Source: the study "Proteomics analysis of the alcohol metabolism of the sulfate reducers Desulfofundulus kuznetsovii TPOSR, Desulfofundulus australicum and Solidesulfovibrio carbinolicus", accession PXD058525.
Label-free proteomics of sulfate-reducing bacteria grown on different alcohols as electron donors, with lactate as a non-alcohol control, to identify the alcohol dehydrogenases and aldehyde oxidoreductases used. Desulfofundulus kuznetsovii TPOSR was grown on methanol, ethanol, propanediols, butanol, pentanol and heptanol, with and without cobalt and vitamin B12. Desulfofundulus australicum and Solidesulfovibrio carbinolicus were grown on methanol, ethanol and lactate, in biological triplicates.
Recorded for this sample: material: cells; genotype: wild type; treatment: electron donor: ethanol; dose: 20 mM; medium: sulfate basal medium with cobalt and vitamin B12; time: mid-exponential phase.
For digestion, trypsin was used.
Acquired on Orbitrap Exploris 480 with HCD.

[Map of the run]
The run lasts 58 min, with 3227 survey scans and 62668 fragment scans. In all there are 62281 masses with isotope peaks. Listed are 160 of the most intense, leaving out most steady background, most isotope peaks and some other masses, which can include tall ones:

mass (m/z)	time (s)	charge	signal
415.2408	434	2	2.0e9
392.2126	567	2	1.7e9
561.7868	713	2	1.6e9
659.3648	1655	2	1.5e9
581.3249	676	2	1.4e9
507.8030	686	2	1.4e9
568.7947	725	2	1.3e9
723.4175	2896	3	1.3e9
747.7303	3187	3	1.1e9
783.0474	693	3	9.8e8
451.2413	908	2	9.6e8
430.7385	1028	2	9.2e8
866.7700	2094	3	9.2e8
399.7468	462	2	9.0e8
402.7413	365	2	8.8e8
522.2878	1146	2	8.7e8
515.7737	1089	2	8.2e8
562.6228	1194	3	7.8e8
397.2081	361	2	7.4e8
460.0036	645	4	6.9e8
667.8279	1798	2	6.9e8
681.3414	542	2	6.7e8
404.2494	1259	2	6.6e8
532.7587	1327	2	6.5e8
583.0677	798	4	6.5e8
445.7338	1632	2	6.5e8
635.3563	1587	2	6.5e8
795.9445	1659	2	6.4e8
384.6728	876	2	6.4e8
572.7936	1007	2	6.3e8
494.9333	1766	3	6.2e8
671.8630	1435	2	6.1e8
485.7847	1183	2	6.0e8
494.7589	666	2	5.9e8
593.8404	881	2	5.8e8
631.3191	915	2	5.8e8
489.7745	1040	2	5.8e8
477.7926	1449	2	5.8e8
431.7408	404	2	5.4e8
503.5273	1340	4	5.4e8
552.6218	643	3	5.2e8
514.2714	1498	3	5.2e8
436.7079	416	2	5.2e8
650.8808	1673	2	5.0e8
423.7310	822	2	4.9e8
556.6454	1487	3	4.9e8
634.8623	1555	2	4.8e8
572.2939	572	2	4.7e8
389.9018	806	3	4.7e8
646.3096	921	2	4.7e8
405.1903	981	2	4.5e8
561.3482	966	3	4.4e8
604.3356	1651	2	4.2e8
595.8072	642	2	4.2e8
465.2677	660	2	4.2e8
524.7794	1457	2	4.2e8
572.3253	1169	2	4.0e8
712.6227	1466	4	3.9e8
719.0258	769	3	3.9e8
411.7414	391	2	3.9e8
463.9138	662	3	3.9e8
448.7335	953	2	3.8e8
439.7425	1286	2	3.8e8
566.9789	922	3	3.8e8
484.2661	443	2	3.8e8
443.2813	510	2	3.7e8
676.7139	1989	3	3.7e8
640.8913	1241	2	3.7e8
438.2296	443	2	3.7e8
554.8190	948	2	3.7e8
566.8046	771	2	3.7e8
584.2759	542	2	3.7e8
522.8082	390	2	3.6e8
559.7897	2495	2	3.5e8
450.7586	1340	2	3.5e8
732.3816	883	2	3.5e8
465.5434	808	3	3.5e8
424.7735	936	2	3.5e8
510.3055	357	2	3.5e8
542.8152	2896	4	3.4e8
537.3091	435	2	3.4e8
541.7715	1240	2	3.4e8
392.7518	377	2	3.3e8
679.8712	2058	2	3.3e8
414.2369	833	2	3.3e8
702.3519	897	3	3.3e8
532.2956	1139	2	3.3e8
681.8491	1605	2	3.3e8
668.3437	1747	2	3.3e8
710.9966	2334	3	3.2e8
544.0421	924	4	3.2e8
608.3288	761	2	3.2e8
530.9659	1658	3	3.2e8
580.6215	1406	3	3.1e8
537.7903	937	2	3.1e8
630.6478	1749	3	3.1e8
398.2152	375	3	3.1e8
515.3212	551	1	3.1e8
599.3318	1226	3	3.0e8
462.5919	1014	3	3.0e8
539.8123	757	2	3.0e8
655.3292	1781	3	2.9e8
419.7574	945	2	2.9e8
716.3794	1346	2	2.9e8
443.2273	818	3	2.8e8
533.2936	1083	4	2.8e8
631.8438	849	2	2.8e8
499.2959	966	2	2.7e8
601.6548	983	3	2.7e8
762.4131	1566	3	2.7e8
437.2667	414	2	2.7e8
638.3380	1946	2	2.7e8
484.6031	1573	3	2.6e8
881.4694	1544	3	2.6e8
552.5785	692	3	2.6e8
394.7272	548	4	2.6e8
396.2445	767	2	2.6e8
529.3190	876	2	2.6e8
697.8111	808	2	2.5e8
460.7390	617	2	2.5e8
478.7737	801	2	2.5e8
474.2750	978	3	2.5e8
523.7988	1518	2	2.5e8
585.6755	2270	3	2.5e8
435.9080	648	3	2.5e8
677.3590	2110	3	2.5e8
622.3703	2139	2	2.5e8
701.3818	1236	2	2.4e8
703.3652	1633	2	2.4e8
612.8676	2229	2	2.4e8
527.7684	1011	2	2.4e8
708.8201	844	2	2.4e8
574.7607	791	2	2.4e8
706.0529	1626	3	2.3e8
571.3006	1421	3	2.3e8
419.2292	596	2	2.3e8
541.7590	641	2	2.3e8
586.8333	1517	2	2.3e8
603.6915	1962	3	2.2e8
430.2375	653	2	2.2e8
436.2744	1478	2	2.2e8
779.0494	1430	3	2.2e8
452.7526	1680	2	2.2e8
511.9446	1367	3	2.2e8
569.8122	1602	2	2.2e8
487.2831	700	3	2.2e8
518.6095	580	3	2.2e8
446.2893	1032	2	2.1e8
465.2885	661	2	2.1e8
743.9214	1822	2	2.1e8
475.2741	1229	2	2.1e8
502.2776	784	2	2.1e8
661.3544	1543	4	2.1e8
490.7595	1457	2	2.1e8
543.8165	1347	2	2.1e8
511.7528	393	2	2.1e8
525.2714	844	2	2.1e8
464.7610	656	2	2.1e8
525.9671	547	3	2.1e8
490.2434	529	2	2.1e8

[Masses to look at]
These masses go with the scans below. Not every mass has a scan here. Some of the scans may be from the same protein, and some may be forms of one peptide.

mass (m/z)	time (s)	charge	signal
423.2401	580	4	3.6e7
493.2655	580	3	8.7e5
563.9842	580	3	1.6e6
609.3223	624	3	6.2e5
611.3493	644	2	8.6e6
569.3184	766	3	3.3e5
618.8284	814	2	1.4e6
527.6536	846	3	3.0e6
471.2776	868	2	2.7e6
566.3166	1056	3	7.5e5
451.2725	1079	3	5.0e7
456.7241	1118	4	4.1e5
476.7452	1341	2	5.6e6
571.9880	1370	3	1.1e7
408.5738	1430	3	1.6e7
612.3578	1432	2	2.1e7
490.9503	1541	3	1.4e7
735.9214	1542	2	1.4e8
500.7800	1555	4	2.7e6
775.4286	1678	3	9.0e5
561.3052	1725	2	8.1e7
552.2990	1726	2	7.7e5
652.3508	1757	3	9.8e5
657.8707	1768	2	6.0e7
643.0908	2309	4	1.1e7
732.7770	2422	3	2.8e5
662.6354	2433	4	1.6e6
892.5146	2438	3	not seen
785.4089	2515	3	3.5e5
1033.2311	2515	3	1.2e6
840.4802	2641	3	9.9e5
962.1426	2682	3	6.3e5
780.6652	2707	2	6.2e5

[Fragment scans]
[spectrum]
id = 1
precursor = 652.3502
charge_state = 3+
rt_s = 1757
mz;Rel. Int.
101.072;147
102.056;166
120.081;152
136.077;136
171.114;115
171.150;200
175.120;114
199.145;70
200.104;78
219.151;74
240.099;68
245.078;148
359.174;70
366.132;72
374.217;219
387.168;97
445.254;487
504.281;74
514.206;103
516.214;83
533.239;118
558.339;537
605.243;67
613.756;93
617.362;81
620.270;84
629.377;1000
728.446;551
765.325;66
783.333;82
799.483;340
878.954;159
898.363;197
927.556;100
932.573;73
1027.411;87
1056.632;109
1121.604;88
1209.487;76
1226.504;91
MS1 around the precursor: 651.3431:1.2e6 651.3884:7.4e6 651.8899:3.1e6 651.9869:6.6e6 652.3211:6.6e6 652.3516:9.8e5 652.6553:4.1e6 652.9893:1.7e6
ID: VVSDYAAKNGFSVILESR
Confidence: probable, 90%
Labelled peaks: [(175.12, "y1"), (504.28, "y4"), (617.36, "y5"), (1121.60, "y10"), (878.95, "y16²⁺"), (199.15, "b2"), (171.15, "a2"), (102.06, "immonium E"), (120.08, "immonium F"), (136.08, "immonium Y")]
Likely also present: QAGFESYDEQAVALAAQR (3+), giving b2 200.10, y3 374.22, y4 445.25, b5 533.24, y5 558.34, b6 620.27, y6 629.38, y7 728.45, b7 783.33, y8 799.48, b8 898.36, b9 1027.41, b11 1226.50

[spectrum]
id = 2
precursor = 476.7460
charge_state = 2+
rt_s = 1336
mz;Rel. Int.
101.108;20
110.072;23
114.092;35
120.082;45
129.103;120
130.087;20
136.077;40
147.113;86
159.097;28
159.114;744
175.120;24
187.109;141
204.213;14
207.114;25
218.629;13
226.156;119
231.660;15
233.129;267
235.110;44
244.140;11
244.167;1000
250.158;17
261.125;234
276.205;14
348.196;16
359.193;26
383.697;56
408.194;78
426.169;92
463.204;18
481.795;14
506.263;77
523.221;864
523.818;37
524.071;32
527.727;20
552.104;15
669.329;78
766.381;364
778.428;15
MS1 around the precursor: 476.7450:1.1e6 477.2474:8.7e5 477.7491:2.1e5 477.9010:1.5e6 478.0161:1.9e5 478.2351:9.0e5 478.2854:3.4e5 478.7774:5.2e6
ID: SVPYFDPK
Confidence: secure, 99%
Labelled peaks: [(147.11, "y1"), (244.17, "y2"), (359.19, "y3"), (506.26, "y4"), (669.33, "y5"), (766.38, "y6"), (383.70, "y6²⁺"), (187.11, "b2"), (129.10, "y1-H2O"), (130.09, "y1-NH3"), (226.16, "y2-H2O"), (159.11, "a2"), (233.13, "int. PY-CO"), (261.13, "int. PY"), (408.19, "int. PYF"), (426.17, "int. YFD"), (523.22, "int. PYFD"), (101.11, "immonium K"), (120.08, "immonium F"), (136.08, "immonium Y")]

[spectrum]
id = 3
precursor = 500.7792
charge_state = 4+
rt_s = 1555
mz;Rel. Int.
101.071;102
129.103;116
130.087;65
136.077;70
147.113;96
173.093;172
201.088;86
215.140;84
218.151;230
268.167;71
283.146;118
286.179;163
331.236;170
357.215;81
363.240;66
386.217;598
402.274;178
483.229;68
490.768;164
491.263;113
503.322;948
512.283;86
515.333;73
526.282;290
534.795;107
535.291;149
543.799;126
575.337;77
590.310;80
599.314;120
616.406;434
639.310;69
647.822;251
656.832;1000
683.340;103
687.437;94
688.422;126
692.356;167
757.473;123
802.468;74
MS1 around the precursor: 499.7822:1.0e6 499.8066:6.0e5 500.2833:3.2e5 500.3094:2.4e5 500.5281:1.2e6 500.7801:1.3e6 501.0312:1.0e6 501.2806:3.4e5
ID: EAAEKRAELAQDAITALAK picked at isotope +1
Confidence: secure, 99%
Labelled peaks: [(147.11, "y1"), (218.15, "y2"), (331.24, "y3"), (402.27, "y4"), (503.32, "y5"), (616.41, "y6"), (687.44, "y7"), (802.47, "y8"), (201.09, "b2"), (535.29, "b10²⁺"), (599.31, "b11²⁺"), (656.83, "b12²⁺"), (692.36, "b13²⁺"), (129.10, "y1-H2O"), (130.09, "y1-NH3"), (490.77, "b9-H2O²⁺"), (491.26, "b9-NH3²⁺"), (526.28, "b10-H2O²⁺"), (590.31, "b11-H2O²⁺"), (647.82, "b12-H2O²⁺"), (683.34, "b13-H2O²⁺"), (173.09, "a2"), (215.14, "int. IT"), (268.17, "int. AIT-H2O"), (286.18, "int. AIT"), (357.22, "int. AITA"), (101.07, "immonium Q")]

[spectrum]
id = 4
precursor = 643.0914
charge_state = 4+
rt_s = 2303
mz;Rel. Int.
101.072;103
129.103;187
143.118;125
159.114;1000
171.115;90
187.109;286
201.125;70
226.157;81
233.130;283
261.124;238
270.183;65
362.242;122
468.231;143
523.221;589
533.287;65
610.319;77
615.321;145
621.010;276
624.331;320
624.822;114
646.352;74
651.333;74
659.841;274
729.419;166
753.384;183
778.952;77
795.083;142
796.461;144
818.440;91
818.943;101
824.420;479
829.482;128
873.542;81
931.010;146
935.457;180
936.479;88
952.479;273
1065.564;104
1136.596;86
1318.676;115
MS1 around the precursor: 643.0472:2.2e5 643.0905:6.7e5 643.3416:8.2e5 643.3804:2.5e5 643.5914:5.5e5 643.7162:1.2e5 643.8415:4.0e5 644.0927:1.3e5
ID: SVPYFDPKLDVTAAIQAEFDKSK
Confidence: probable, 90%
Labelled peaks: [(362.24, "y3"), (753.38, "y6"), (824.42, "y7"), (952.48, "y8"), (1065.56, "y9"), (533.29, "y9²⁺"), (1136.60, "y10"), (818.44, "y15²⁺"), (931.01, "y17²⁺"), (621.01, "y17³⁺"), (795.08, "y21³⁺"), (187.11, "b2"), (129.10, "y1-H2O"), (935.46, "y8-NH3"), (468.23, "y8-NH3²⁺"), (159.11, "a2"), (201.13, "int. VT"), (226.16, "int. PK"), (233.13, "int. PY-CO"), (261.12, "int. PY"), (523.22, "int. PYFD"), (101.07, "immonium Q"), (818.94, "y15²⁺ isotope")]

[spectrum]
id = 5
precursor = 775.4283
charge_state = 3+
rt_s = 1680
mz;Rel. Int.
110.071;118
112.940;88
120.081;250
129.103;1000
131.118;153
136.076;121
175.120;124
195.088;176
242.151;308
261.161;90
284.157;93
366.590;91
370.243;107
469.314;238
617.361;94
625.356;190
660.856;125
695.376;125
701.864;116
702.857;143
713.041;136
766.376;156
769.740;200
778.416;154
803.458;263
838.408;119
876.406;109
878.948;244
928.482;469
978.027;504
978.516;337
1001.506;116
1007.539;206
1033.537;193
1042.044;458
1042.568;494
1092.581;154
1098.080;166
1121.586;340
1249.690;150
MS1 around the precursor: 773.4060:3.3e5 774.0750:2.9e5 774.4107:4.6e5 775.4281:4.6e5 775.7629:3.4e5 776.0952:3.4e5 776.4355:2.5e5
Against scan 1, the neutral mass is about 369.23 Da heavier. The peaks in common include scan 1's y1, y5, y10 and y16²⁺.
ID: LQKVVSDYAAKNGFSVILESR
Confidence: secure, 99%
Labelled peaks: [(175.12, "y1"), (617.36, "y5"), (803.46, "y7"), (1007.54, "y9"), (1121.59, "y10"), (1249.69, "y11"), (625.36, "y11²⁺"), (660.86, "y12²⁺"), (878.95, "y16²⁺"), (928.48, "y17²⁺"), (978.03, "y18²⁺"), (1042.04, "y19²⁺"), (242.15, "b2"), (370.24, "b3"), (469.31, "b4"), (1033.54, "y19-NH3²⁺"), (769.74, "p-NH3³⁺"), (120.08, "immonium F"), (136.08, "immonium Y")]

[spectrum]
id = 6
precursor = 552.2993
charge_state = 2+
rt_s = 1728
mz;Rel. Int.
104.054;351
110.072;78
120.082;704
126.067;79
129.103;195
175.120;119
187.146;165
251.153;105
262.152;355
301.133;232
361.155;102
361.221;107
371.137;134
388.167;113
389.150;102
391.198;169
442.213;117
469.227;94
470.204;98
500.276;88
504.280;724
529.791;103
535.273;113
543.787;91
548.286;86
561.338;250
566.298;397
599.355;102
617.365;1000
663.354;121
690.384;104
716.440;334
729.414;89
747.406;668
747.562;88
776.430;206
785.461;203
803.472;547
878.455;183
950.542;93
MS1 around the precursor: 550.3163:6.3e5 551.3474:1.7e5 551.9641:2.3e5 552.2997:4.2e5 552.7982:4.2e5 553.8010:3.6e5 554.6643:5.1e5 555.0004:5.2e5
ID: unidentified

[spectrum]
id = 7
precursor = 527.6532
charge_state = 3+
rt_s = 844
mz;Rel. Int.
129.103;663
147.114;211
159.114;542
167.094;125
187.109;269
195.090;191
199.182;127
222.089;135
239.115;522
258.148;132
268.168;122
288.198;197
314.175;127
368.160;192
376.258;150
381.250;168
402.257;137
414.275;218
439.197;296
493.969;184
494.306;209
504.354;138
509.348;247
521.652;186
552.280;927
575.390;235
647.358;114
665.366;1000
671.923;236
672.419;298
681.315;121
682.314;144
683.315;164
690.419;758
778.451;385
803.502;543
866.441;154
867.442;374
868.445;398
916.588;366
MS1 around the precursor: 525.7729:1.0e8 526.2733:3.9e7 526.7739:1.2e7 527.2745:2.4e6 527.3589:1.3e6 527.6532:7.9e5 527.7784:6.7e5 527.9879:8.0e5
ID: THEALILLDAKKTK
Confidence: secure, 99%
Labelled peaks: [(147.11, "y1"), (376.26, "y3"), (504.35, "y4"), (575.39, "y5"), (288.20, "y5²⁺"), (690.42, "y6"), (803.50, "y7"), (402.26, "y7²⁺"), (916.59, "y8"), (671.92, "y12²⁺"), (493.97, "y13³⁺"), (239.12, "b2"), (368.16, "b3"), (439.20, "b4"), (552.28, "b5"), (665.37, "b6"), (778.45, "b7"), (129.10, "y1-H2O"), (647.36, "b6-H2O"), (521.65, "p-H2O³⁺"), (314.18, "int. EAL"), (494.31, "y13³⁺ isotope"), (672.42, "y12²⁺ isotope")]

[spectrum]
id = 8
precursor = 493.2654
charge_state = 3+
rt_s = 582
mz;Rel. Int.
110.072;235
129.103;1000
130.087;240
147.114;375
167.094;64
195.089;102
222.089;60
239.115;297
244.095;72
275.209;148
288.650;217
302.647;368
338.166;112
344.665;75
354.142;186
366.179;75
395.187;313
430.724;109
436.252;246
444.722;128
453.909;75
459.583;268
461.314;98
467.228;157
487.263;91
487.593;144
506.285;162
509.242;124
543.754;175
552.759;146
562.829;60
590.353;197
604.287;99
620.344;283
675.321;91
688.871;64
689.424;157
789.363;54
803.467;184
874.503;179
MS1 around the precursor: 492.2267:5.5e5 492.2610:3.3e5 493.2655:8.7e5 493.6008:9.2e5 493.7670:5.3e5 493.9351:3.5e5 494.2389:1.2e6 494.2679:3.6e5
ID: THDIHANVESVKK
Confidence: secure, 99%
Labelled peaks: [(147.11, "y1"), (275.21, "y2"), (461.31, "y4"), (590.35, "y5"), (689.42, "y6"), (803.47, "y7"), (874.50, "y8"), (506.29, "y9²⁺"), (562.83, "y10²⁺"), (620.34, "y11²⁺"), (688.87, "y12²⁺"), (459.58, "y12³⁺"), (239.12, "b2"), (354.14, "b3"), (467.23, "b4"), (604.29, "b5"), (302.65, "b5²⁺"), (675.32, "b6"), (338.17, "b6²⁺"), (789.36, "b7"), (395.19, "b7²⁺"), (444.72, "b8²⁺"), (509.24, "b9²⁺"), (552.76, "b10²⁺"), (129.10, "y1-H2O"), (130.09, "y1-NH3"), (543.75, "b10-H2O²⁺"), (487.26, "p-H2O³⁺"), (487.59, "p-NH3³⁺"), (366.18, "int. HDI"), (110.07, "immonium H")]

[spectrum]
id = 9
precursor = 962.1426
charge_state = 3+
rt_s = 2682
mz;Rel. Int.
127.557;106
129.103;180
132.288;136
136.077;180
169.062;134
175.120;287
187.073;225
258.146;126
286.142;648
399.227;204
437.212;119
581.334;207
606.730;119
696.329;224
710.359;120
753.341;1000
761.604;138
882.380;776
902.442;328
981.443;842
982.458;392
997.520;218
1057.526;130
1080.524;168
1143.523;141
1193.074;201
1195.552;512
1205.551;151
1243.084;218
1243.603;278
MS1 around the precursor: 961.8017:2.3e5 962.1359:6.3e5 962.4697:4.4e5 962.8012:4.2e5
ID: no confident match
Seems to contain ions of: EGVITVEEAKGMETTLDVVEGMQFDR (3+), giving y1 175.12, b2 187.07, b3 286.14, b4 399.23, y3 437.21, y7 882.38, y8 981.44

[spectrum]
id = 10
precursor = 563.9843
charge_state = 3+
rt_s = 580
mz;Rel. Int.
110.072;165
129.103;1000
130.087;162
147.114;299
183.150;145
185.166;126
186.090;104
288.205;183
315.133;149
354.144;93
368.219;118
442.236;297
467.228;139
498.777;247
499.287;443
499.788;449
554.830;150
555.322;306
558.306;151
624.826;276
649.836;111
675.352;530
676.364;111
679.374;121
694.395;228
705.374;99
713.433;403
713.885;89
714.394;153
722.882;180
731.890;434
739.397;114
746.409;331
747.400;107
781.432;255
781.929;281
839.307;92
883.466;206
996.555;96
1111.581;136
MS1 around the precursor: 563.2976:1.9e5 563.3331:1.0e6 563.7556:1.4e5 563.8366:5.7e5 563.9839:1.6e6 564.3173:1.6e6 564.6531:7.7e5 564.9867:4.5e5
ID: VITHDIHANVESVKK
Confidence: uncertain, 60%
Labelled peaks: [(147.11, "y1"), (739.40, "y13²⁺"), (679.37, "b6"), (129.10, "y1-H2O"), (130.09, "y1-NH3"), (649.84, "b12-H2O²⁺"), (185.17, "a2"), (558.31, "p-NH3³⁺"), (110.07, "immonium H")]

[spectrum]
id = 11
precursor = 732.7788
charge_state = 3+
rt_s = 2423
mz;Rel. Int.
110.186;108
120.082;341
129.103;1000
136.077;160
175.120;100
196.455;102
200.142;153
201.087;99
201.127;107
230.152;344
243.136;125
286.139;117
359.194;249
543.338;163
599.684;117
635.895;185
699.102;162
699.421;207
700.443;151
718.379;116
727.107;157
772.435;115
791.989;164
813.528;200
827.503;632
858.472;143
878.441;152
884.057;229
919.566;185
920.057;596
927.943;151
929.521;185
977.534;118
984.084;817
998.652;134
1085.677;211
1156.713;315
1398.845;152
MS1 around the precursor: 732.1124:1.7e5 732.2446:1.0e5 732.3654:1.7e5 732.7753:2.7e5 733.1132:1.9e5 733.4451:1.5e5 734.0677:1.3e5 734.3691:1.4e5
ID: TKEALAALELASGKLELVLAR
Confidence: secure, 99%
Labelled peaks: [(175.12, "y1"), (700.44, "y6"), (813.53, "y7"), (998.65, "y9"), (1085.68, "y10"), (543.34, "y10²⁺"), (1156.71, "y11"), (1398.85, "y13"), (791.99, "y15²⁺"), (827.50, "y16²⁺"), (884.06, "y17²⁺"), (919.57, "y18²⁺"), (984.08, "y19²⁺"), (230.15, "b2"), (359.19, "b3"), (727.11, "p-NH3³⁺"), (201.09, "int. EA"), (243.14, "int. LE")]

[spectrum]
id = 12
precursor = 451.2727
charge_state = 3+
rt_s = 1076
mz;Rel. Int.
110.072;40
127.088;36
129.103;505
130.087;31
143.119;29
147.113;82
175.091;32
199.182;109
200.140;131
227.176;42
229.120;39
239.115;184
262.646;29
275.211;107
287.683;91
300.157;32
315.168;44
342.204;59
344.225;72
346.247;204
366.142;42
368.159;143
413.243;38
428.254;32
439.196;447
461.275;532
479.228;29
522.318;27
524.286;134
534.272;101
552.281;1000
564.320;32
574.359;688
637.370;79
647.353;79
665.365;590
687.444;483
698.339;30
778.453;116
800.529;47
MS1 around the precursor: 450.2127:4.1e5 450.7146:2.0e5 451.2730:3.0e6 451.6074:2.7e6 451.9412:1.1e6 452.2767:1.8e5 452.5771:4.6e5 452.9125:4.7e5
Compared with scan 7, this peptide measures about 229.14 Da lighter. The peaks in common include that scan's b2, b3, b4, b5, b6, b7 and y1. Moved by the same mass, divided by the ion's charge: scan 7's y4 to 275.21 (y2 here), y5 to 346.25 (y3 here), y6 to 461.28 (y4 here), y7 to 574.36 (y5 here), y7²⁺ to 287.68 (y5²⁺ here).
ID: THEALILLDAKK
Confidence: secure, 99%
Labelled peaks: [(147.11, "y1"), (275.21, "y2"), (346.25, "y3"), (461.28, "y4"), (574.36, "y5"), (287.68, "y5²⁺"), (687.44, "y6"), (344.23, "y6²⁺"), (800.53, "y7"), (239.12, "b2"), (368.16, "b3"), (439.20, "b4"), (552.28, "b5"), (665.37, "b6"), (778.45, "b7"), (129.10, "y1-H2O"), (130.09, "y1-NH3"), (534.27, "b5-H2O"), (647.35, "b6-H2O"), (524.29, "a5"), (637.37, "a6"), (199.18, "int. LI-CO"), (200.14, "int. AK"), (227.18, "int. LI"), (229.12, "int. LD"), (300.16, "int. LDA"), (315.17, "int. DAK"), (342.20, "int. LLD"), (413.24, "int. LLDA"), (428.25, "int. LDAK"), (110.07, "immonium H")]

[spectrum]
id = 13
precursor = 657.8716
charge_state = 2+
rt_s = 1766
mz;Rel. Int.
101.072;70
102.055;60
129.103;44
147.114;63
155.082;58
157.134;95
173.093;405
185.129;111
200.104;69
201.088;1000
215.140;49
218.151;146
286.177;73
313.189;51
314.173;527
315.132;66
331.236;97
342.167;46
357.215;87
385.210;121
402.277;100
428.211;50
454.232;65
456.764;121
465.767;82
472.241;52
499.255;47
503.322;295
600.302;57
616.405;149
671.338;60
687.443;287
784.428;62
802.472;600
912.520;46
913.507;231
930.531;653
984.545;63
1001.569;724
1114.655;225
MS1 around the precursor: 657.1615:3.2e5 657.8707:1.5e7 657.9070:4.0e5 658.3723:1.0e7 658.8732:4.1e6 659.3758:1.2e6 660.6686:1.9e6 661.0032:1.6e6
ID: AELAQDAITALAK
Confidence: secure, 99%
Labelled peaks: [(147.11, "y1"), (218.15, "y2"), (331.24, "y3"), (402.28, "y4"), (503.32, "y5"), (616.41, "y6"), (687.44, "y7"), (802.47, "y8"), (930.53, "y9"), (465.77, "y9²⁺"), (1001.57, "y10"), (1114.66, "y11"), (201.09, "b2"), (314.17, "b3"), (385.21, "b4"), (129.10, "y1-H2O"), (912.52, "y9-H2O"), (913.51, "y9-NH3"), (456.76, "y9-H2O²⁺"), (984.55, "y10-NH3"), (173.09, "a2"), (286.18, "a3"), (357.22, "a4"), (157.13, "int. LA-CO"), (185.13, "int. LA"), (200.10, "int. AQ"), (215.14, "int. IT"), (313.19, "int. LAQ"), (315.13, "int. AQD"), (101.07, "immonium Q"), (102.06, "immonium E")]

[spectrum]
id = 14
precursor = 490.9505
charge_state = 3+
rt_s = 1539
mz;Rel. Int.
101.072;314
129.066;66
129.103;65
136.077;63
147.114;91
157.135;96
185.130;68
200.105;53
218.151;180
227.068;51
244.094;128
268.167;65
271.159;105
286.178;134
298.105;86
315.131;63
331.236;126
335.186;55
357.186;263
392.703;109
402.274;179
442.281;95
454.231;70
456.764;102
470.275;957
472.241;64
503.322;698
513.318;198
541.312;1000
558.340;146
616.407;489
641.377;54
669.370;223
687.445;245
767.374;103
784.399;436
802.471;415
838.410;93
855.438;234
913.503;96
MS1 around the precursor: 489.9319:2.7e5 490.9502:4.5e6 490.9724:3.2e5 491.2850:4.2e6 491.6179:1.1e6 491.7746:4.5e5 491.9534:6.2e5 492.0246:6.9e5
Compared with scan 13, this peptide measures about 156.10 Da heavier. Shared peaks include that scan's y1, y2, y3, y4, y5, y6, y7 and y8. Moved by the same mass: that scan's b2 to 357.19 (b3 here), b3 to 470.28 (b4 here), b4 to 541.31 (b5 here).
ID: RAELAQDAITALAK
Confidence: secure, 99%
Labelled peaks: [(147.11, "y1"), (218.15, "y2"), (331.24, "y3"), (402.27, "y4"), (503.32, "y5"), (616.41, "y6"), (687.45, "y7"), (802.47, "y8"), (357.19, "b3"), (470.28, "b4"), (541.31, "b5"), (271.16, "b5²⁺"), (669.37, "b6"), (335.19, "b6²⁺"), (784.40, "b7"), (392.70, "b7²⁺"), (855.44, "b8"), (129.10, "y1-H2O"), (913.50, "y9-NH3"), (456.76, "y9-H2O²⁺"), (767.37, "b7-NH3"), (838.41, "b8-NH3"), (442.28, "a4"), (513.32, "a5"), (641.38, "a6"), (157.14, "int. LA-CO"), (185.13, "int. LA"), (200.11, "int. AQ"), (244.09, "int. QD"), (268.17, "int. AIT-H2O"), (286.18, "int. AIT"), (315.13, "int. AQD"), (101.07, "immonium Q")]

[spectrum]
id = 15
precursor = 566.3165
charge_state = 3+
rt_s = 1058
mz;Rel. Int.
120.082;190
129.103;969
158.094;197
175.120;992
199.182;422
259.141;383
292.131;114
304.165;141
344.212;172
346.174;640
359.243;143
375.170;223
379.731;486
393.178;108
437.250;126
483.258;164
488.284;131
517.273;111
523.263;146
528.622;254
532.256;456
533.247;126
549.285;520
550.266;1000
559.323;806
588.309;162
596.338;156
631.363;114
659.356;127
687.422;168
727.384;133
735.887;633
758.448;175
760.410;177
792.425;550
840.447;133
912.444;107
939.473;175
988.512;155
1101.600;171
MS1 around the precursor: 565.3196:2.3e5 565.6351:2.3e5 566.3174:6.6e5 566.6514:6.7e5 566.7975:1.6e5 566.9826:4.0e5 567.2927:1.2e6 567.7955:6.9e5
ID: LID[-18.0106]SGKIDDAKAELAR
Confidence: uncertain, 50%
Other candidates: LIDS[-18.0106]GKIDDAKAELAR - outside chance, 35%
Same sequence; the site is what is uncertain.
Labelled peaks under the best match: [(175.12, "y1"), (359.24, "y3"), (488.28, "y4"), (559.32, "y5"), (687.42, "y6"), (344.21, "y6²⁺"), (758.45, "y7"), (379.73, "y7²⁺"), (437.25, "y8²⁺"), (988.51, "y9"), (1101.60, "y10"), (735.89, "y14²⁺"), (792.43, "y15²⁺"), (528.62, "y15³⁺"), (596.34, "b6"), (939.47, "b9"), (158.09, "y1-NH3"), (727.38, "y14-NH3²⁺"), (199.18, "a2")]

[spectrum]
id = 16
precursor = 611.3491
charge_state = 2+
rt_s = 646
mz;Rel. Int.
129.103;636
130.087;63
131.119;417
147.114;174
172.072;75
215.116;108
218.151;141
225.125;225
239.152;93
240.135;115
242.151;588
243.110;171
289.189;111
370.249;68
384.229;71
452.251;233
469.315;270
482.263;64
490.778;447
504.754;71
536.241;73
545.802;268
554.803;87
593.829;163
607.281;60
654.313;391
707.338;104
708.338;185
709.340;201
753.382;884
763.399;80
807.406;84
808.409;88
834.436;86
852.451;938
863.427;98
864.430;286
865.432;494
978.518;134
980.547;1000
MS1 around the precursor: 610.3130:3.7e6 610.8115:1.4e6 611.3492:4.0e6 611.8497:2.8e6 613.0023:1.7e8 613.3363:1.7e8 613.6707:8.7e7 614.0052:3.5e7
Compared with scan 5, the neutral mass is about 1102.58 Da lighter. The peaks in common include scan 5's b2, b3 and b4. Shifted by that mass: scan 5's y11 to 147.11 (y1 here).
ID: LQKVVSDYAAK
Confidence: secure, 99%
Labelled peaks: [(147.11, "y1"), (218.15, "y2"), (289.19, "y3"), (452.25, "y4"), (654.31, "y6"), (753.38, "y7"), (852.45, "y8"), (980.55, "y9"), (490.78, "y9²⁺"), (554.80, "y10²⁺"), (242.15, "b2"), (370.25, "b3"), (469.32, "b4"), (129.10, "y1-H2O"), (130.09, "y1-NH3"), (834.44, "y8-H2O"), (482.26, "y9-NH3²⁺"), (545.80, "y10-H2O²⁺"), (225.13, "b2-NH3")]
Likely also present: GGGALGVSQSETR (2+), giving b3 172.07, b4 243.11, y6 707.34, y8 863.43

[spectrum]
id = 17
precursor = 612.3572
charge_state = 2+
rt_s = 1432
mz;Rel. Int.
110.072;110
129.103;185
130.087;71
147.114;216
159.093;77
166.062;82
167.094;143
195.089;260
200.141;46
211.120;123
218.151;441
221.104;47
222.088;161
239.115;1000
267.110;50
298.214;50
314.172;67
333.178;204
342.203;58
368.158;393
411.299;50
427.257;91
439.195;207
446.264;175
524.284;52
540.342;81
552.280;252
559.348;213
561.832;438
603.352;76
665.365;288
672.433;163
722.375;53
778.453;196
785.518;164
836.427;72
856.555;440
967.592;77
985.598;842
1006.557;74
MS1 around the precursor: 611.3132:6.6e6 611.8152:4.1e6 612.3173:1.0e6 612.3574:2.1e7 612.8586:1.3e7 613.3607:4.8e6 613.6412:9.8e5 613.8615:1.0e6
Compared with scan 12, this peptide measures about 128.10 Da lighter. Shared peaks include scan 12's b2, b3, b4, b5, b6, b7 and y1. Moved by the same mass: scan 12's y3 to 218.15 (y2 here), y4 to 333.18 (y3 here), y5 to 446.26 (y4 here), y6 to 559.35 (y5 here), y7 to 672.43 (y6 here).
ID: THEALILLDAK
Confidence: secure, 99%
Labelled peaks: [(147.11, "y1"), (218.15, "y2"), (333.18, "y3"), (446.26, "y4"), (559.35, "y5"), (672.43, "y6"), (785.52, "y7"), (856.56, "y8"), (985.60, "y9"), (561.83, "y10²⁺"), (239.12, "b2"), (368.16, "b3"), (439.20, "b4"), (552.28, "b5"), (665.37, "b6"), (778.45, "b7"), (1006.56, "b9"), (129.10, "y1-H2O"), (130.09, "y1-NH3"), (200.14, "y2-H2O"), (967.59, "y9-H2O"), (221.10, "b2-H2O"), (211.12, "a2"), (524.28, "a5"), (603.35, "p-H2O²⁺"), (267.11, "int. HE"), (298.21, "int. ALI"), (314.17, "int. EAL"), (342.20, "int. LLD"), (411.30, "int. ALIL"), (427.26, "int. EALI"), (110.07, "immonium H")]

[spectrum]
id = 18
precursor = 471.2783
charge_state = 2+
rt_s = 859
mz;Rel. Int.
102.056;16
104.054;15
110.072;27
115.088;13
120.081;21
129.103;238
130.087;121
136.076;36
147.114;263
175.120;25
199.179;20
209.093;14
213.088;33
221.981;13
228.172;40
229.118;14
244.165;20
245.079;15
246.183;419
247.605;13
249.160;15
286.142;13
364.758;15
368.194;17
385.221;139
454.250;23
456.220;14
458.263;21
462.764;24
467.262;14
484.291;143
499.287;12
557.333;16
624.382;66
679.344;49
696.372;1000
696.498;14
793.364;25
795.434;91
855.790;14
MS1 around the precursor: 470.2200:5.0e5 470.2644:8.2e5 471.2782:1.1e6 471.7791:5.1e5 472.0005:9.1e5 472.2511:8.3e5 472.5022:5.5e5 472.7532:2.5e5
ID: RLDVPDVK
Confidence: secure, 98%
Labelled peaks: [(147.11, "y1"), (246.18, "y2"), (458.26, "y4"), (557.33, "y5"), (385.22, "b3"), (484.29, "b4"), (696.37, "b6"), (795.43, "b7"), (129.10, "y1-H2O"), (130.09, "y1-NH3"), (228.17, "y2-H2O"), (368.19, "b3-NH3"), (467.26, "b4-NH3"), (679.34, "b6-NH3"), (462.76, "p-NH3²⁺"), (213.09, "int. PD"), (229.12, "int. LD")]

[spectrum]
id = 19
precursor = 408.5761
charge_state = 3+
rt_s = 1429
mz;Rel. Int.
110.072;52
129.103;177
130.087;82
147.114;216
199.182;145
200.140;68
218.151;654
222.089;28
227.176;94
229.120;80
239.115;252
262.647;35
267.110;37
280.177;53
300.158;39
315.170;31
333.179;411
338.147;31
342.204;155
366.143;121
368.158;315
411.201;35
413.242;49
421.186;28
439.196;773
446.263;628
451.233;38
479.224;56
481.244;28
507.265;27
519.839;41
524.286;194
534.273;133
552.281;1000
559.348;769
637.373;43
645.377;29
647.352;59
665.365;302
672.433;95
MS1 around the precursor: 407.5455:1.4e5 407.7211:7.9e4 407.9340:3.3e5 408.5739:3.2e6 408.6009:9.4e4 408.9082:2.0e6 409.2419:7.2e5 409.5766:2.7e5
Same neutral mass as scan 17, at another charge and at about the same time. The peaks in common include that scan's b5, b6, y1, y2, y3, y4, y5 and y6.
ID: THEALILLDAK
Confidence: secure, 99%
Labelled peaks: [(147.11, "y1"), (218.15, "y2"), (333.18, "y3"), (446.26, "y4"), (559.35, "y5"), (280.18, "y5²⁺"), (672.43, "y6"), (239.12, "b2"), (368.16, "b3"), (439.20, "b4"), (552.28, "b5"), (665.37, "b6"), (129.10, "y1-H2O"), (130.09, "y1-NH3"), (200.14, "y2-H2O"), (315.17, "y3-H2O"), (421.19, "b4-H2O"), (534.27, "b5-H2O"), (647.35, "b6-H2O"), (411.20, "a4"), (524.29, "a5"), (637.37, "a6"), (199.18, "int. LI-CO"), (227.18, "int. LI"), (229.12, "int. LD"), (267.11, "int. HE"), (300.16, "int. LDA"), (338.15, "int. HEA"), (342.20, "int. LLD"), (413.24, "int. LLDA"), (451.23, "int. HEAL"), (110.07, "immonium H")]

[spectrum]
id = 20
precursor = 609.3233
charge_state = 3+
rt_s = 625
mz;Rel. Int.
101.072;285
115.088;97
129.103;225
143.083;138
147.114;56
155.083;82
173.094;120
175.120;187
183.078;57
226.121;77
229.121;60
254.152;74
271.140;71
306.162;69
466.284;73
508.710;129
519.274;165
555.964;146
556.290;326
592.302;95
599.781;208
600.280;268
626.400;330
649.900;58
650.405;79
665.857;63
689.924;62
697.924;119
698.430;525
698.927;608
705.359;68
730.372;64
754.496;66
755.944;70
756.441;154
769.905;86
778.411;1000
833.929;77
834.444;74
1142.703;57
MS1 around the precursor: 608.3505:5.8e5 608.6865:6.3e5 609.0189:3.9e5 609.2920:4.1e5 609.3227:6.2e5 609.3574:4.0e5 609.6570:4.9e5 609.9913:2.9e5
ID: AAQPQVDDKVAREAAEK
Confidence: favoured, 70%
Labelled peaks: [(147.11, "y1"), (665.86, "y12²⁺"), (778.41, "y14²⁺"), (143.08, "b2"), (271.14, "b3"), (129.10, "y1-H2O"), (769.91, "y14-NH3²⁺"), (833.93, "y15-NH3²⁺"), (115.09, "a2"), (101.07, "immonium Q")]

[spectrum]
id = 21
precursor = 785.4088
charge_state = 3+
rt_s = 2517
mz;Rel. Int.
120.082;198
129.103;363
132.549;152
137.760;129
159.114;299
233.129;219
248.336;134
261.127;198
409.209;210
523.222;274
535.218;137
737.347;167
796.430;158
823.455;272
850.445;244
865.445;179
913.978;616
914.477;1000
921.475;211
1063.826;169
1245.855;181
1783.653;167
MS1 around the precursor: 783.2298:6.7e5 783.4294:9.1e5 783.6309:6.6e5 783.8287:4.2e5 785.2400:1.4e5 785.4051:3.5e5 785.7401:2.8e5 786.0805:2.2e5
Compared with scan 4, the neutral mass is about 215.13 Da lighter. Shifted by that mass, divided by the ion's charge: that scan's y8 to 737.35 (y6 here), y9 to 850.45 (y7 here), y10 to 921.48 (y8 here), y17²⁺ to 823.46 (y15²⁺ here).
ID: SVPYFDPKLDVTAAIQAEFDK
Confidence: probable, 90%
Labelled peaks: [(409.21, "y3"), (737.35, "y6"), (850.45, "y7"), (921.48, "y8"), (823.46, "y15²⁺"), (129.10, "y1-H2O"), (159.11, "a2"), (523.22, "int. PYFD"), (120.08, "immonium F")]

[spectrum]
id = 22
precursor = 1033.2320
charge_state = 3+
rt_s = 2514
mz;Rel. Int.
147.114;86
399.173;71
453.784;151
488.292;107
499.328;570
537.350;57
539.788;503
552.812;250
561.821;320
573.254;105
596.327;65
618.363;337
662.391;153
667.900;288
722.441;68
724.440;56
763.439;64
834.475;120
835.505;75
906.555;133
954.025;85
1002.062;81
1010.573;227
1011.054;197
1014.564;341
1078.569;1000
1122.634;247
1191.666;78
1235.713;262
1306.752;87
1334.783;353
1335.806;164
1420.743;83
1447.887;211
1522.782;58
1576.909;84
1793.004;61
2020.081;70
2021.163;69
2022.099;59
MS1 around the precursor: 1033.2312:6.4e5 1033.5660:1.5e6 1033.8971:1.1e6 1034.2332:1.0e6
ID: ARPIVANLASEIVIETDNLPM[+15.9949]ATYPAAIK
Confidence: secure, 99%
Labelled peaks: [(147.11, "y1"), (499.33, "y5"), (662.39, "y6"), (763.44, "y7"), (834.48, "y8"), (1078.57, "y10"), (539.79, "y10²⁺"), (1191.67, "y11"), (596.33, "y11²⁺"), (1420.74, "y13"), (537.35, "b5"), (722.44, "b7"), (835.51, "b8"), (906.56, "b9"), (453.78, "b9²⁺"), (1122.63, "b11"), (561.82, "b11²⁺"), (1235.71, "b12"), (618.36, "b12²⁺"), (1334.78, "b13"), (667.90, "b13²⁺"), (1447.89, "b14"), (724.44, "b14²⁺"), (1576.91, "b15"), (1793.00, "b17"), (954.03, "b18²⁺"), (1010.57, "b19²⁺"), (1014.56, "y10-CH4SO"), (488.29, "b10-H2O²⁺"), (552.81, "b11-H2O²⁺"), (1002.06, "b19-NH3²⁺")]

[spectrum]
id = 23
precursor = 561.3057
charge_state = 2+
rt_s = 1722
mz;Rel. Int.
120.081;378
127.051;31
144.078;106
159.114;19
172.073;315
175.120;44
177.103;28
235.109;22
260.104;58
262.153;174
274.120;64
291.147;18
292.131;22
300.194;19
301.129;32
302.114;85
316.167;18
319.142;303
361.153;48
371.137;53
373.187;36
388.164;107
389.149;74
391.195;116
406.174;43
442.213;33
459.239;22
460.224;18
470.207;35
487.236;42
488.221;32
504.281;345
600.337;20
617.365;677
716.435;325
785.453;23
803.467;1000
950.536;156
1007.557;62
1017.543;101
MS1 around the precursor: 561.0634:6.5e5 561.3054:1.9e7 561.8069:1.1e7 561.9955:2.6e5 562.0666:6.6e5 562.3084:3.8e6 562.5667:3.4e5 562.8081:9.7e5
Compared with scan 1, the neutral mass is about 833.43 Da lighter. Recurring here: that scan's y1, y4 and y5.
ID: NGFSVILESR
Confidence: secure, 99%
Labelled peaks: [(175.12, "y1"), (262.15, "y2"), (391.20, "y3"), (504.28, "y4"), (617.37, "y5"), (716.44, "y6"), (803.47, "y7"), (950.54, "y8"), (1007.56, "y9"), (172.07, "b2"), (319.14, "b3"), (406.17, "b4"), (373.19, "y3-H2O"), (600.34, "y5-NH3"), (785.45, "y7-H2O"), (301.13, "b3-H2O"), (302.11, "b3-NH3"), (388.16, "b4-H2O"), (389.15, "b4-NH3"), (487.24, "b5-H2O"), (488.22, "b5-NH3"), (144.08, "a2"), (291.15, "a3"), (235.11, "int. FS"), (274.12, "int. GFS-H2O"), (292.13, "int. GFS"), (300.19, "int. SVI"), (120.08, "immonium F")]

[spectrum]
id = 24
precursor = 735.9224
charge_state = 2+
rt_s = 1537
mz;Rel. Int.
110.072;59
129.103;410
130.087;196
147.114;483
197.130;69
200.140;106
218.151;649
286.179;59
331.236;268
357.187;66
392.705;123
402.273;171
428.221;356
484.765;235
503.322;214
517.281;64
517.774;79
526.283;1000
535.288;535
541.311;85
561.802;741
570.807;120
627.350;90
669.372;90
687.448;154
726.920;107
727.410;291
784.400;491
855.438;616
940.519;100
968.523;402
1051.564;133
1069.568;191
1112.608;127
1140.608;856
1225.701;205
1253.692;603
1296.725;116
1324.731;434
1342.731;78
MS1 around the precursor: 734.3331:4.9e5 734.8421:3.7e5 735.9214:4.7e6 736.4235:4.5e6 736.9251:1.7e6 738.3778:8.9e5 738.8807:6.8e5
Same neutral mass as scan 14, in a different charge state and at about the same time. Recurring here: scan 14's b7²⁺, b8, y1, y2, y3, y4, y5 and y7.
ID: RAELAQDAITALAK
Confidence: secure, 99%
Labelled peaks: [(147.11, "y1"), (218.15, "y2"), (331.24, "y3"), (402.27, "y4"), (503.32, "y5"), (687.45, "y7"), (357.19, "b3"), (541.31, "b5"), (669.37, "b6"), (784.40, "b7"), (392.71, "b7²⁺"), (855.44, "b8"), (428.22, "b8²⁺"), (968.52, "b9"), (484.77, "b9²⁺"), (1069.57, "b10"), (535.29, "b10²⁺"), (1140.61, "b11"), (570.81, "b11²⁺"), (1253.69, "b12"), (627.35, "b12²⁺"), (1324.73, "b13"), (129.10, "y1-H2O"), (130.09, "y1-NH3"), (200.14, "y2-H2O"), (1296.73, "y13-H2O"), (1051.56, "b10-H2O"), (526.28, "b10-H2O²⁺"), (561.80, "b11-H2O²⁺"), (1112.61, "a11"), (1225.70, "a12"), (726.92, "p-H2O²⁺"), (727.41, "p-NH3²⁺"), (286.18, "int. AIT")]

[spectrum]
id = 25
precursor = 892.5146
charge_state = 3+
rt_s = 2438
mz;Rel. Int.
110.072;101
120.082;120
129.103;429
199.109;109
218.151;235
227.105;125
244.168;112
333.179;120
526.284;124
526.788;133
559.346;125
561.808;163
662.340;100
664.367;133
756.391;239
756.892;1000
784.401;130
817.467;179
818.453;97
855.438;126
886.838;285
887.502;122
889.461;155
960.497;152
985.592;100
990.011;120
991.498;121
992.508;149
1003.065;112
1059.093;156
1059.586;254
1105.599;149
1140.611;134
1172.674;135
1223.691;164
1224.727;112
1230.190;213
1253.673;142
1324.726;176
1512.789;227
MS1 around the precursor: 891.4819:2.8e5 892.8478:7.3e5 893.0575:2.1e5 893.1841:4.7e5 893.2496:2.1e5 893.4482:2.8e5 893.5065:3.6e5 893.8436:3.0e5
Against scan 24, the neutral mass is about 1204.69 Da heavier. Shared peaks include scan 24's b7, b8, b11, b12, b13 and y2.
ID: RAELAQDAITALAKTHEALILLDAK
Confidence: probable, 90%
Labelled peaks: [(218.15, "y2"), (333.18, "y3"), (559.35, "y5"), (985.59, "y9"), (1223.69, "y11"), (784.40, "b7"), (855.44, "b8"), (1140.61, "b11"), (1253.67, "b12"), (1324.73, "b13"), (1059.09, "b20²⁺"), (129.10, "y1-H2O"), (1059.59, "y20-NH3²⁺"), (526.28, "b10-H2O²⁺"), (561.81, "b11-H2O²⁺"), (886.84, "p-NH3³⁺"), (110.07, "immonium H"), (526.79, "b10-H2O²⁺ isotope")]

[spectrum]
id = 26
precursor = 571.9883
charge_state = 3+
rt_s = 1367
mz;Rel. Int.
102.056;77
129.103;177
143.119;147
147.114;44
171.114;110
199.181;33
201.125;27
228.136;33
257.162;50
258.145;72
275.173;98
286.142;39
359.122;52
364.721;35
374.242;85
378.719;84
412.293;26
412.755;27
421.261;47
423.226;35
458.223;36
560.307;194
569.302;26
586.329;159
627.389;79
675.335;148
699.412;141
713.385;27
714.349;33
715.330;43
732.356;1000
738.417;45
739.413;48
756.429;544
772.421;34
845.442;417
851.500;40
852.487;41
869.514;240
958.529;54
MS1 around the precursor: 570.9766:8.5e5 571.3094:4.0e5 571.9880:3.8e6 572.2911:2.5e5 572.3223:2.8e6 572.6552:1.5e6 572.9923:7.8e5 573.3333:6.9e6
ID: AVKLSQELLGDGEVQK
Confidence: secure, 99%
Labelled peaks: [(147.11, "y1"), (275.17, "y2"), (374.24, "y3"), (560.31, "y5"), (675.34, "y6"), (732.36, "y7"), (845.44, "y8"), (423.23, "y8²⁺"), (958.53, "y9"), (772.42, "y14²⁺"), (171.11, "b2"), (412.29, "b4"), (627.39, "b6"), (756.43, "b7"), (378.72, "b7²⁺"), (869.51, "b8"), (129.10, "y1-H2O"), (257.16, "y2-H2O"), (258.15, "y2-NH3"), (714.35, "y7-H2O"), (715.33, "y7-NH3"), (738.42, "b7-H2O"), (851.50, "b8-H2O"), (852.49, "b8-NH3"), (143.12, "a2"), (201.13, "int. LS"), (228.14, "int. VQ"), (286.14, "int. LGD"), (359.12, "int. GDGE"), (102.06, "immonium E")]

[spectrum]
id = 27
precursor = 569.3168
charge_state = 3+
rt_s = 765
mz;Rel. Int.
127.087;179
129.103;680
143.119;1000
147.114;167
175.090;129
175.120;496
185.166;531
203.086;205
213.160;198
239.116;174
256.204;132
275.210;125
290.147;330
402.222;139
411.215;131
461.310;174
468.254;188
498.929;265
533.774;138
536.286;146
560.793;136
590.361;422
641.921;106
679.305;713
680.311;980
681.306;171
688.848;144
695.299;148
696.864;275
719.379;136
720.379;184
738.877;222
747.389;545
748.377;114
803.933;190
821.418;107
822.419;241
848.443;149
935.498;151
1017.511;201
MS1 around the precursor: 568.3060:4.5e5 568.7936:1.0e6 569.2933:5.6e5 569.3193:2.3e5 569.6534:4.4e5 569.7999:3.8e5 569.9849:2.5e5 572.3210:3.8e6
ID: VITH[+15.9949]DIHANVESVKK
Confidence: outside chance, 35%
Other candidates: VITHDIH[+15.9949]ANVESVKK - outside chance, 35%
Same sequence; the site is what is uncertain.
Labelled peaks under the best match: [(147.11, "y1"), (275.21, "y2"), (461.31, "y4"), (590.36, "y5"), (696.86, "y12²⁺"), (747.39, "y13²⁺"), (803.93, "y14²⁺"), (213.16, "b2"), (1017.51, "b9"), (129.10, "y1-H2O"), (738.88, "y13-NH3²⁺"), (185.17, "a2")]

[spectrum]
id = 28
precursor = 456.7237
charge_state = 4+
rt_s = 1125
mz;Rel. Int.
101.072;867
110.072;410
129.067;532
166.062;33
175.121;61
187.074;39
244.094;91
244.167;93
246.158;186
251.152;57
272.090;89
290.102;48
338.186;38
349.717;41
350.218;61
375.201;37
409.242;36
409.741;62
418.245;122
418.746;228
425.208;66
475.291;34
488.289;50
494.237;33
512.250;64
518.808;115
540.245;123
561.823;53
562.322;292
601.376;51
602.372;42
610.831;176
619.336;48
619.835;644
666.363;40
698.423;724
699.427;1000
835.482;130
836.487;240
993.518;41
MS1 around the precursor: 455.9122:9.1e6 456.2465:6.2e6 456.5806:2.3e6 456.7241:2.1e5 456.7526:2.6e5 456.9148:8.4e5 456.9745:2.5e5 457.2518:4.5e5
ID: not identified

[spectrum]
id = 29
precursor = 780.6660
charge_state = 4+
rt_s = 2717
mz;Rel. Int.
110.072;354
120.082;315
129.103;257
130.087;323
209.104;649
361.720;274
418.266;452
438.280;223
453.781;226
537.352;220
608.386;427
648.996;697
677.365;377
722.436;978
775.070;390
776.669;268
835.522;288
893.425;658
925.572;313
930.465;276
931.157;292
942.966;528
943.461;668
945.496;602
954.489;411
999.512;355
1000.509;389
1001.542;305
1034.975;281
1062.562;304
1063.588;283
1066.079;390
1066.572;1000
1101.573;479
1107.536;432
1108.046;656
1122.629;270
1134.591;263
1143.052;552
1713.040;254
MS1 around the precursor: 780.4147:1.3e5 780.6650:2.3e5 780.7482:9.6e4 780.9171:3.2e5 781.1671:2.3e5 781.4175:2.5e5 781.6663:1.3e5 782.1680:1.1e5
ID: ARPIVANLASEIVIETDNLPMATYPAAIK and a potassium ion in place of a proton (+37.956 Da), position not fixed by the fragments
Confidence: uncertain, 40%
Labelled peaks: [(1062.56, "y10"), (893.43, "y16²⁺"), (942.97, "y17²⁺"), (999.51, "y18²⁺"), (1107.54, "y20²⁺"), (1143.05, "y21²⁺"), (438.28, "b4"), (537.35, "b5"), (608.39, "b6"), (722.44, "b7"), (361.72, "b7²⁺"), (835.52, "b8"), (418.27, "b8²⁺"), (453.78, "b9²⁺"), (1122.63, "b11"), (129.10, "y1-H2O"), (130.09, "y1-NH3"), (1134.59, "b21-H2O²⁺"), (943.46, "y17²⁺ isotope"), (1108.05, "y20²⁺ isotope")]

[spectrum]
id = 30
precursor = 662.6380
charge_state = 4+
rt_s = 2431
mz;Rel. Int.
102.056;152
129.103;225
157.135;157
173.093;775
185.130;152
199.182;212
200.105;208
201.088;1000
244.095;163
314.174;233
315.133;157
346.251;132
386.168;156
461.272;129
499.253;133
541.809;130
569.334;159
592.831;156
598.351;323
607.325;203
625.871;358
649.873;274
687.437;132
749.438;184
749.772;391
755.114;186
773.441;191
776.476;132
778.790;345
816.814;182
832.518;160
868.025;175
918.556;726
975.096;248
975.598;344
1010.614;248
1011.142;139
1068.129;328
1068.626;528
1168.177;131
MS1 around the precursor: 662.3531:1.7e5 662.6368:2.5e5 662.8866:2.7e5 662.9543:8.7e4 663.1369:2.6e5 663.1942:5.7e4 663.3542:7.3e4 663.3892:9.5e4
Against scan 12, this peptide measures about 1295.73 Da heavier. The peaks in common include that scan's y3, y4 and y6.
ID: AELAQDAITALAKTHEALILLDAKK
Confidence: secure, 99%
Labelled peaks: [(346.25, "y3"), (461.27, "y4"), (687.44, "y6"), (625.87, "y11²⁺"), (832.52, "y15²⁺"), (868.03, "y16²⁺"), (918.56, "y17²⁺"), (975.10, "y18²⁺"), (1010.61, "y19²⁺"), (1068.13, "y20²⁺"), (755.11, "y21³⁺"), (778.79, "y22³⁺"), (201.09, "b2"), (314.17, "b3"), (129.10, "y1-H2O"), (173.09, "a2"), (157.14, "int. LA-CO"), (185.13, "int. LA"), (200.11, "int. AQ"), (244.10, "int. QD"), (315.13, "int. AQD"), (386.17, "int. AQDA"), (102.06, "immonium E"), (975.60, "y18²⁺ isotope"), (1068.63, "y20²⁺ isotope")]

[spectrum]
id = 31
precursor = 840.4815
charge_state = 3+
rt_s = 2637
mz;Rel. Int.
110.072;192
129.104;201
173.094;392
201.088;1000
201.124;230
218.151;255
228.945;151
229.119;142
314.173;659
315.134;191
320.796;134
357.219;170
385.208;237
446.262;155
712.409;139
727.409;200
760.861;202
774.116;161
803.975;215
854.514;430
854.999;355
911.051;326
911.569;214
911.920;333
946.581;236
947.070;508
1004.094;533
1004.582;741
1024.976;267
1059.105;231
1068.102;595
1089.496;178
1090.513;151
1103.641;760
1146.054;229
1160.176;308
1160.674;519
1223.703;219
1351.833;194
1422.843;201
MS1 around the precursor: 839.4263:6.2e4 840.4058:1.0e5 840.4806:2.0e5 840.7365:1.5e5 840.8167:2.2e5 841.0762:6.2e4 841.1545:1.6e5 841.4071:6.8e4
Against scan 30, this peptide measures about 128.10 Da lighter. Shared peaks include scan 30's b2 and b3. Moved by the same mass, divided by the ion's charge: that scan's y3 to 218.15 (y2 here), y16²⁺ to 803.98 (y15²⁺ here), y17²⁺ to 854.51 (y16²⁺ here), y18²⁺ to 911.05 (y17²⁺ here), y19²⁺ to 946.58 (y18²⁺ here).
ID: AELAQDAITALAKTHEALILLDAK
Confidence: secure, 99%
Labelled peaks: [(218.15, "y2"), (446.26, "y4"), (1223.70, "y11"), (1422.84, "y13"), (803.98, "y15²⁺"), (854.51, "y16²⁺"), (911.05, "y17²⁺"), (946.58, "y18²⁺"), (1004.09, "y19²⁺"), (1068.10, "y20²⁺"), (1103.64, "y21²⁺"), (1160.18, "y22²⁺"), (201.09, "b2"), (314.17, "b3"), (385.21, "b4"), (129.10, "y1-H2O"), (201.12, "y2-NH3"), (1059.11, "y20-H2O²⁺"), (173.09, "a2"), (229.12, "int. LD"), (315.13, "int. AQD"), (110.07, "immonium H"), (1160.67, "y22²⁺ isotope")]

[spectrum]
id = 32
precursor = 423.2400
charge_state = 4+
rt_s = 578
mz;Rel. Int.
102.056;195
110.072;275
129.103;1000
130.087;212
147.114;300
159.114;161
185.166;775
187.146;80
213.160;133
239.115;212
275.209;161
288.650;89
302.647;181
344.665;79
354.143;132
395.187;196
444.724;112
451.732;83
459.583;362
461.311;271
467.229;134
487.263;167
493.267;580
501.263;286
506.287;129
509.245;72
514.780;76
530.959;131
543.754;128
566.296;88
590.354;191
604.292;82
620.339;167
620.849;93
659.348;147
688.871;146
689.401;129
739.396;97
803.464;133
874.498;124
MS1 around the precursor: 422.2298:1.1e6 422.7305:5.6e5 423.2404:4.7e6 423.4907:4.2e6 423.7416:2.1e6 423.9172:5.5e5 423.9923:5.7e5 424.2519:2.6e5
Compared with scan 8, the neutral mass is about 212.16 Da heavier. The two peak together, so the shorter may have broken off the longer in the ion source. The peaks in common include that scan's y4, y5, y7, y8, y9²⁺, y11²⁺, y12²⁺ and y12³⁺. Shifted by that mass, divided by the ion's charge: scan 8's b3 to 566.30 (b5 here), b7²⁺ to 501.26 (b9²⁺ here).
ID: VITHDIHANVESVKK
Confidence: secure, 99%
Labelled peaks: [(147.11, "y1"), (275.21, "y2"), (461.31, "y4"), (590.35, "y5"), (803.46, "y7"), (874.50, "y8"), (506.29, "y9²⁺"), (620.34, "y11²⁺"), (688.87, "y12²⁺"), (459.58, "y12³⁺"), (739.40, "y13²⁺"), (493.27, "y13³⁺"), (530.96, "y14³⁺"), (213.16, "b2"), (566.30, "b5"), (501.26, "b9²⁺"), (129.10, "y1-H2O"), (130.09, "y1-NH3"), (185.17, "a2"), (239.12, "int. TH"), (354.14, "int. THD"), (467.23, "int. ITHD"), (102.06, "immonium E"), (110.07, "immonium H")]

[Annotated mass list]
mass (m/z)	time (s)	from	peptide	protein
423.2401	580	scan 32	VITHDIHANVESVKK	Heat resistance protein YfdX1 (A0A4P6HIE6)
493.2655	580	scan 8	THDIHANVESVKK	Heat resistance protein YfdX1 (A0A4P6HIE6)
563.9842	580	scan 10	VITHDIHANVESVKK (uncertain)	Heat resistance protein YfdX1 (A0A4P6HIE6), if the peptide is right
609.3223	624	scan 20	AAQPQVDDKVAREAAEK (uncertain)	Heat resistance protein YfdX1 (A0A4P6HIE6), if the peptide is right
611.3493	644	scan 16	LQKVVSDYAAK	Molecular chaperone Skp (A0A4P6HIT8)
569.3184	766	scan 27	VITH[+15.9949]DIHANVESVKK (only a guess)	Heat resistance protein YfdX1 (A0A4P6HIE6), if the peptide is right
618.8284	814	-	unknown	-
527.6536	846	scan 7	THEALILLDAKKTK	Heat resistance protein YfdX1 (A0A4P6HIE6)
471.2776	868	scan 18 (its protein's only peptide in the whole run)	RLDVPDVK	Bifunctional folylpolyglutamate synthase/dihydrofolate synthase (A0A4P6HPA7) (rests on one peptide)
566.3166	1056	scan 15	LID[-18.0106]SGKIDDAKAELAR (site uncertain)	Heat resistance protein YfdX1 (A0A4P6HIE6)
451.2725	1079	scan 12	THEALILLDAKK	Heat resistance protein YfdX1 (A0A4P6HIE6)
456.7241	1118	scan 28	unknown	-
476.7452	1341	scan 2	SVPYFDPK	Molecular chaperone Skp (A0A4P6HIT8)
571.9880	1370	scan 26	AVKLSQELLGDGEVQK	Heat resistance protein YfdX1 (A0A4P6HIE6)
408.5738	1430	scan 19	THEALILLDAK	Heat resistance protein YfdX1 (A0A4P6HIE6)
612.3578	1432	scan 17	THEALILLDAK	Heat resistance protein YfdX1 (A0A4P6HIE6)
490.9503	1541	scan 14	RAELAQDAITALAK	Heat resistance protein YfdX1 (A0A4P6HIE6)
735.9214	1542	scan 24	RAELAQDAITALAK	Heat resistance protein YfdX1 (A0A4P6HIE6)
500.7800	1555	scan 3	EAAEKRAELAQDAITALAK picked at isotope +1	Heat resistance protein YfdX1 (A0A4P6HIE6)
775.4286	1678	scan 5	LQKVVSDYAAKNGFSVILESR	Molecular chaperone Skp (A0A4P6HIT8)
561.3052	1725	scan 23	NGFSVILESR	Molecular chaperone Skp (A0A4P6HIT8)
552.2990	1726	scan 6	unknown	-
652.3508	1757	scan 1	VVSDYAAKNGFSVILESR	Molecular chaperone Skp (A0A4P6HIT8)
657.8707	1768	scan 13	AELAQDAITALAK	Heat resistance protein YfdX1 (A0A4P6HIE6)
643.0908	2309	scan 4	SVPYFDPKLDVTAAIQAEFDKSK	Molecular chaperone Skp (A0A4P6HIT8)
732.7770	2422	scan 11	TKEALAALELASGKLELVLAR	Heat resistance protein YfdX1 (A0A4P6HIE6)
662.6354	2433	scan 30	AELAQDAITALAKTHEALILLDAKK	Heat resistance protein YfdX1 (A0A4P6HIE6)
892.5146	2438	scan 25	RAELAQDAITALAKTHEALILLDAK	Heat resistance protein YfdX1 (A0A4P6HIE6)
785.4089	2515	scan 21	SVPYFDPKLDVTAAIQAEFDK	Molecular chaperone Skp (A0A4P6HIT8)
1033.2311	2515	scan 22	ARPIVANLASEIVIETDNLPM[+15.9949]ATYPAAIK	Heat resistance protein YfdX1 (A0A4P6HIE6)
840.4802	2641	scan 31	AELAQDAITALAKTHEALILLDAK	Heat resistance protein YfdX1 (A0A4P6HIE6)
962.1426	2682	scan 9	unknown	-
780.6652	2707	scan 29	ARPIVANLASEIVIETDNLPMATYPAAIK and a potassium ion in place of a proton (+37.956 Da), position not fixed by the fragments (only a guess)	Heat resistance protein YfdX1 (A0A4P6HIE6), if the peptide is right

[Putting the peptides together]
- Scans 1, 2, 4, 5, 16, 21 and 23: 7 peptides of Molecular chaperone Skp (C3Y92_03375, A0A4P6HIT8, Solidesulfovibrio carbinolicus). These scans cover residues 125-168 of its 168 residues.
- Scans 3, 7, 8, 11, 12, 13, 14, 15, 17, 19, 22, 24, 25, 26, 30, 31 and 32: 15 peptides of Heat resistance protein YfdX1 (C3Y92_06055, A0A4P6HIE6, Solidesulfovibrio carbinolicus). These scans cover residues 58-109, 122-181 and 186-201 of its 304 residues. Scans 10, 20, 27 and 29 may belong here too.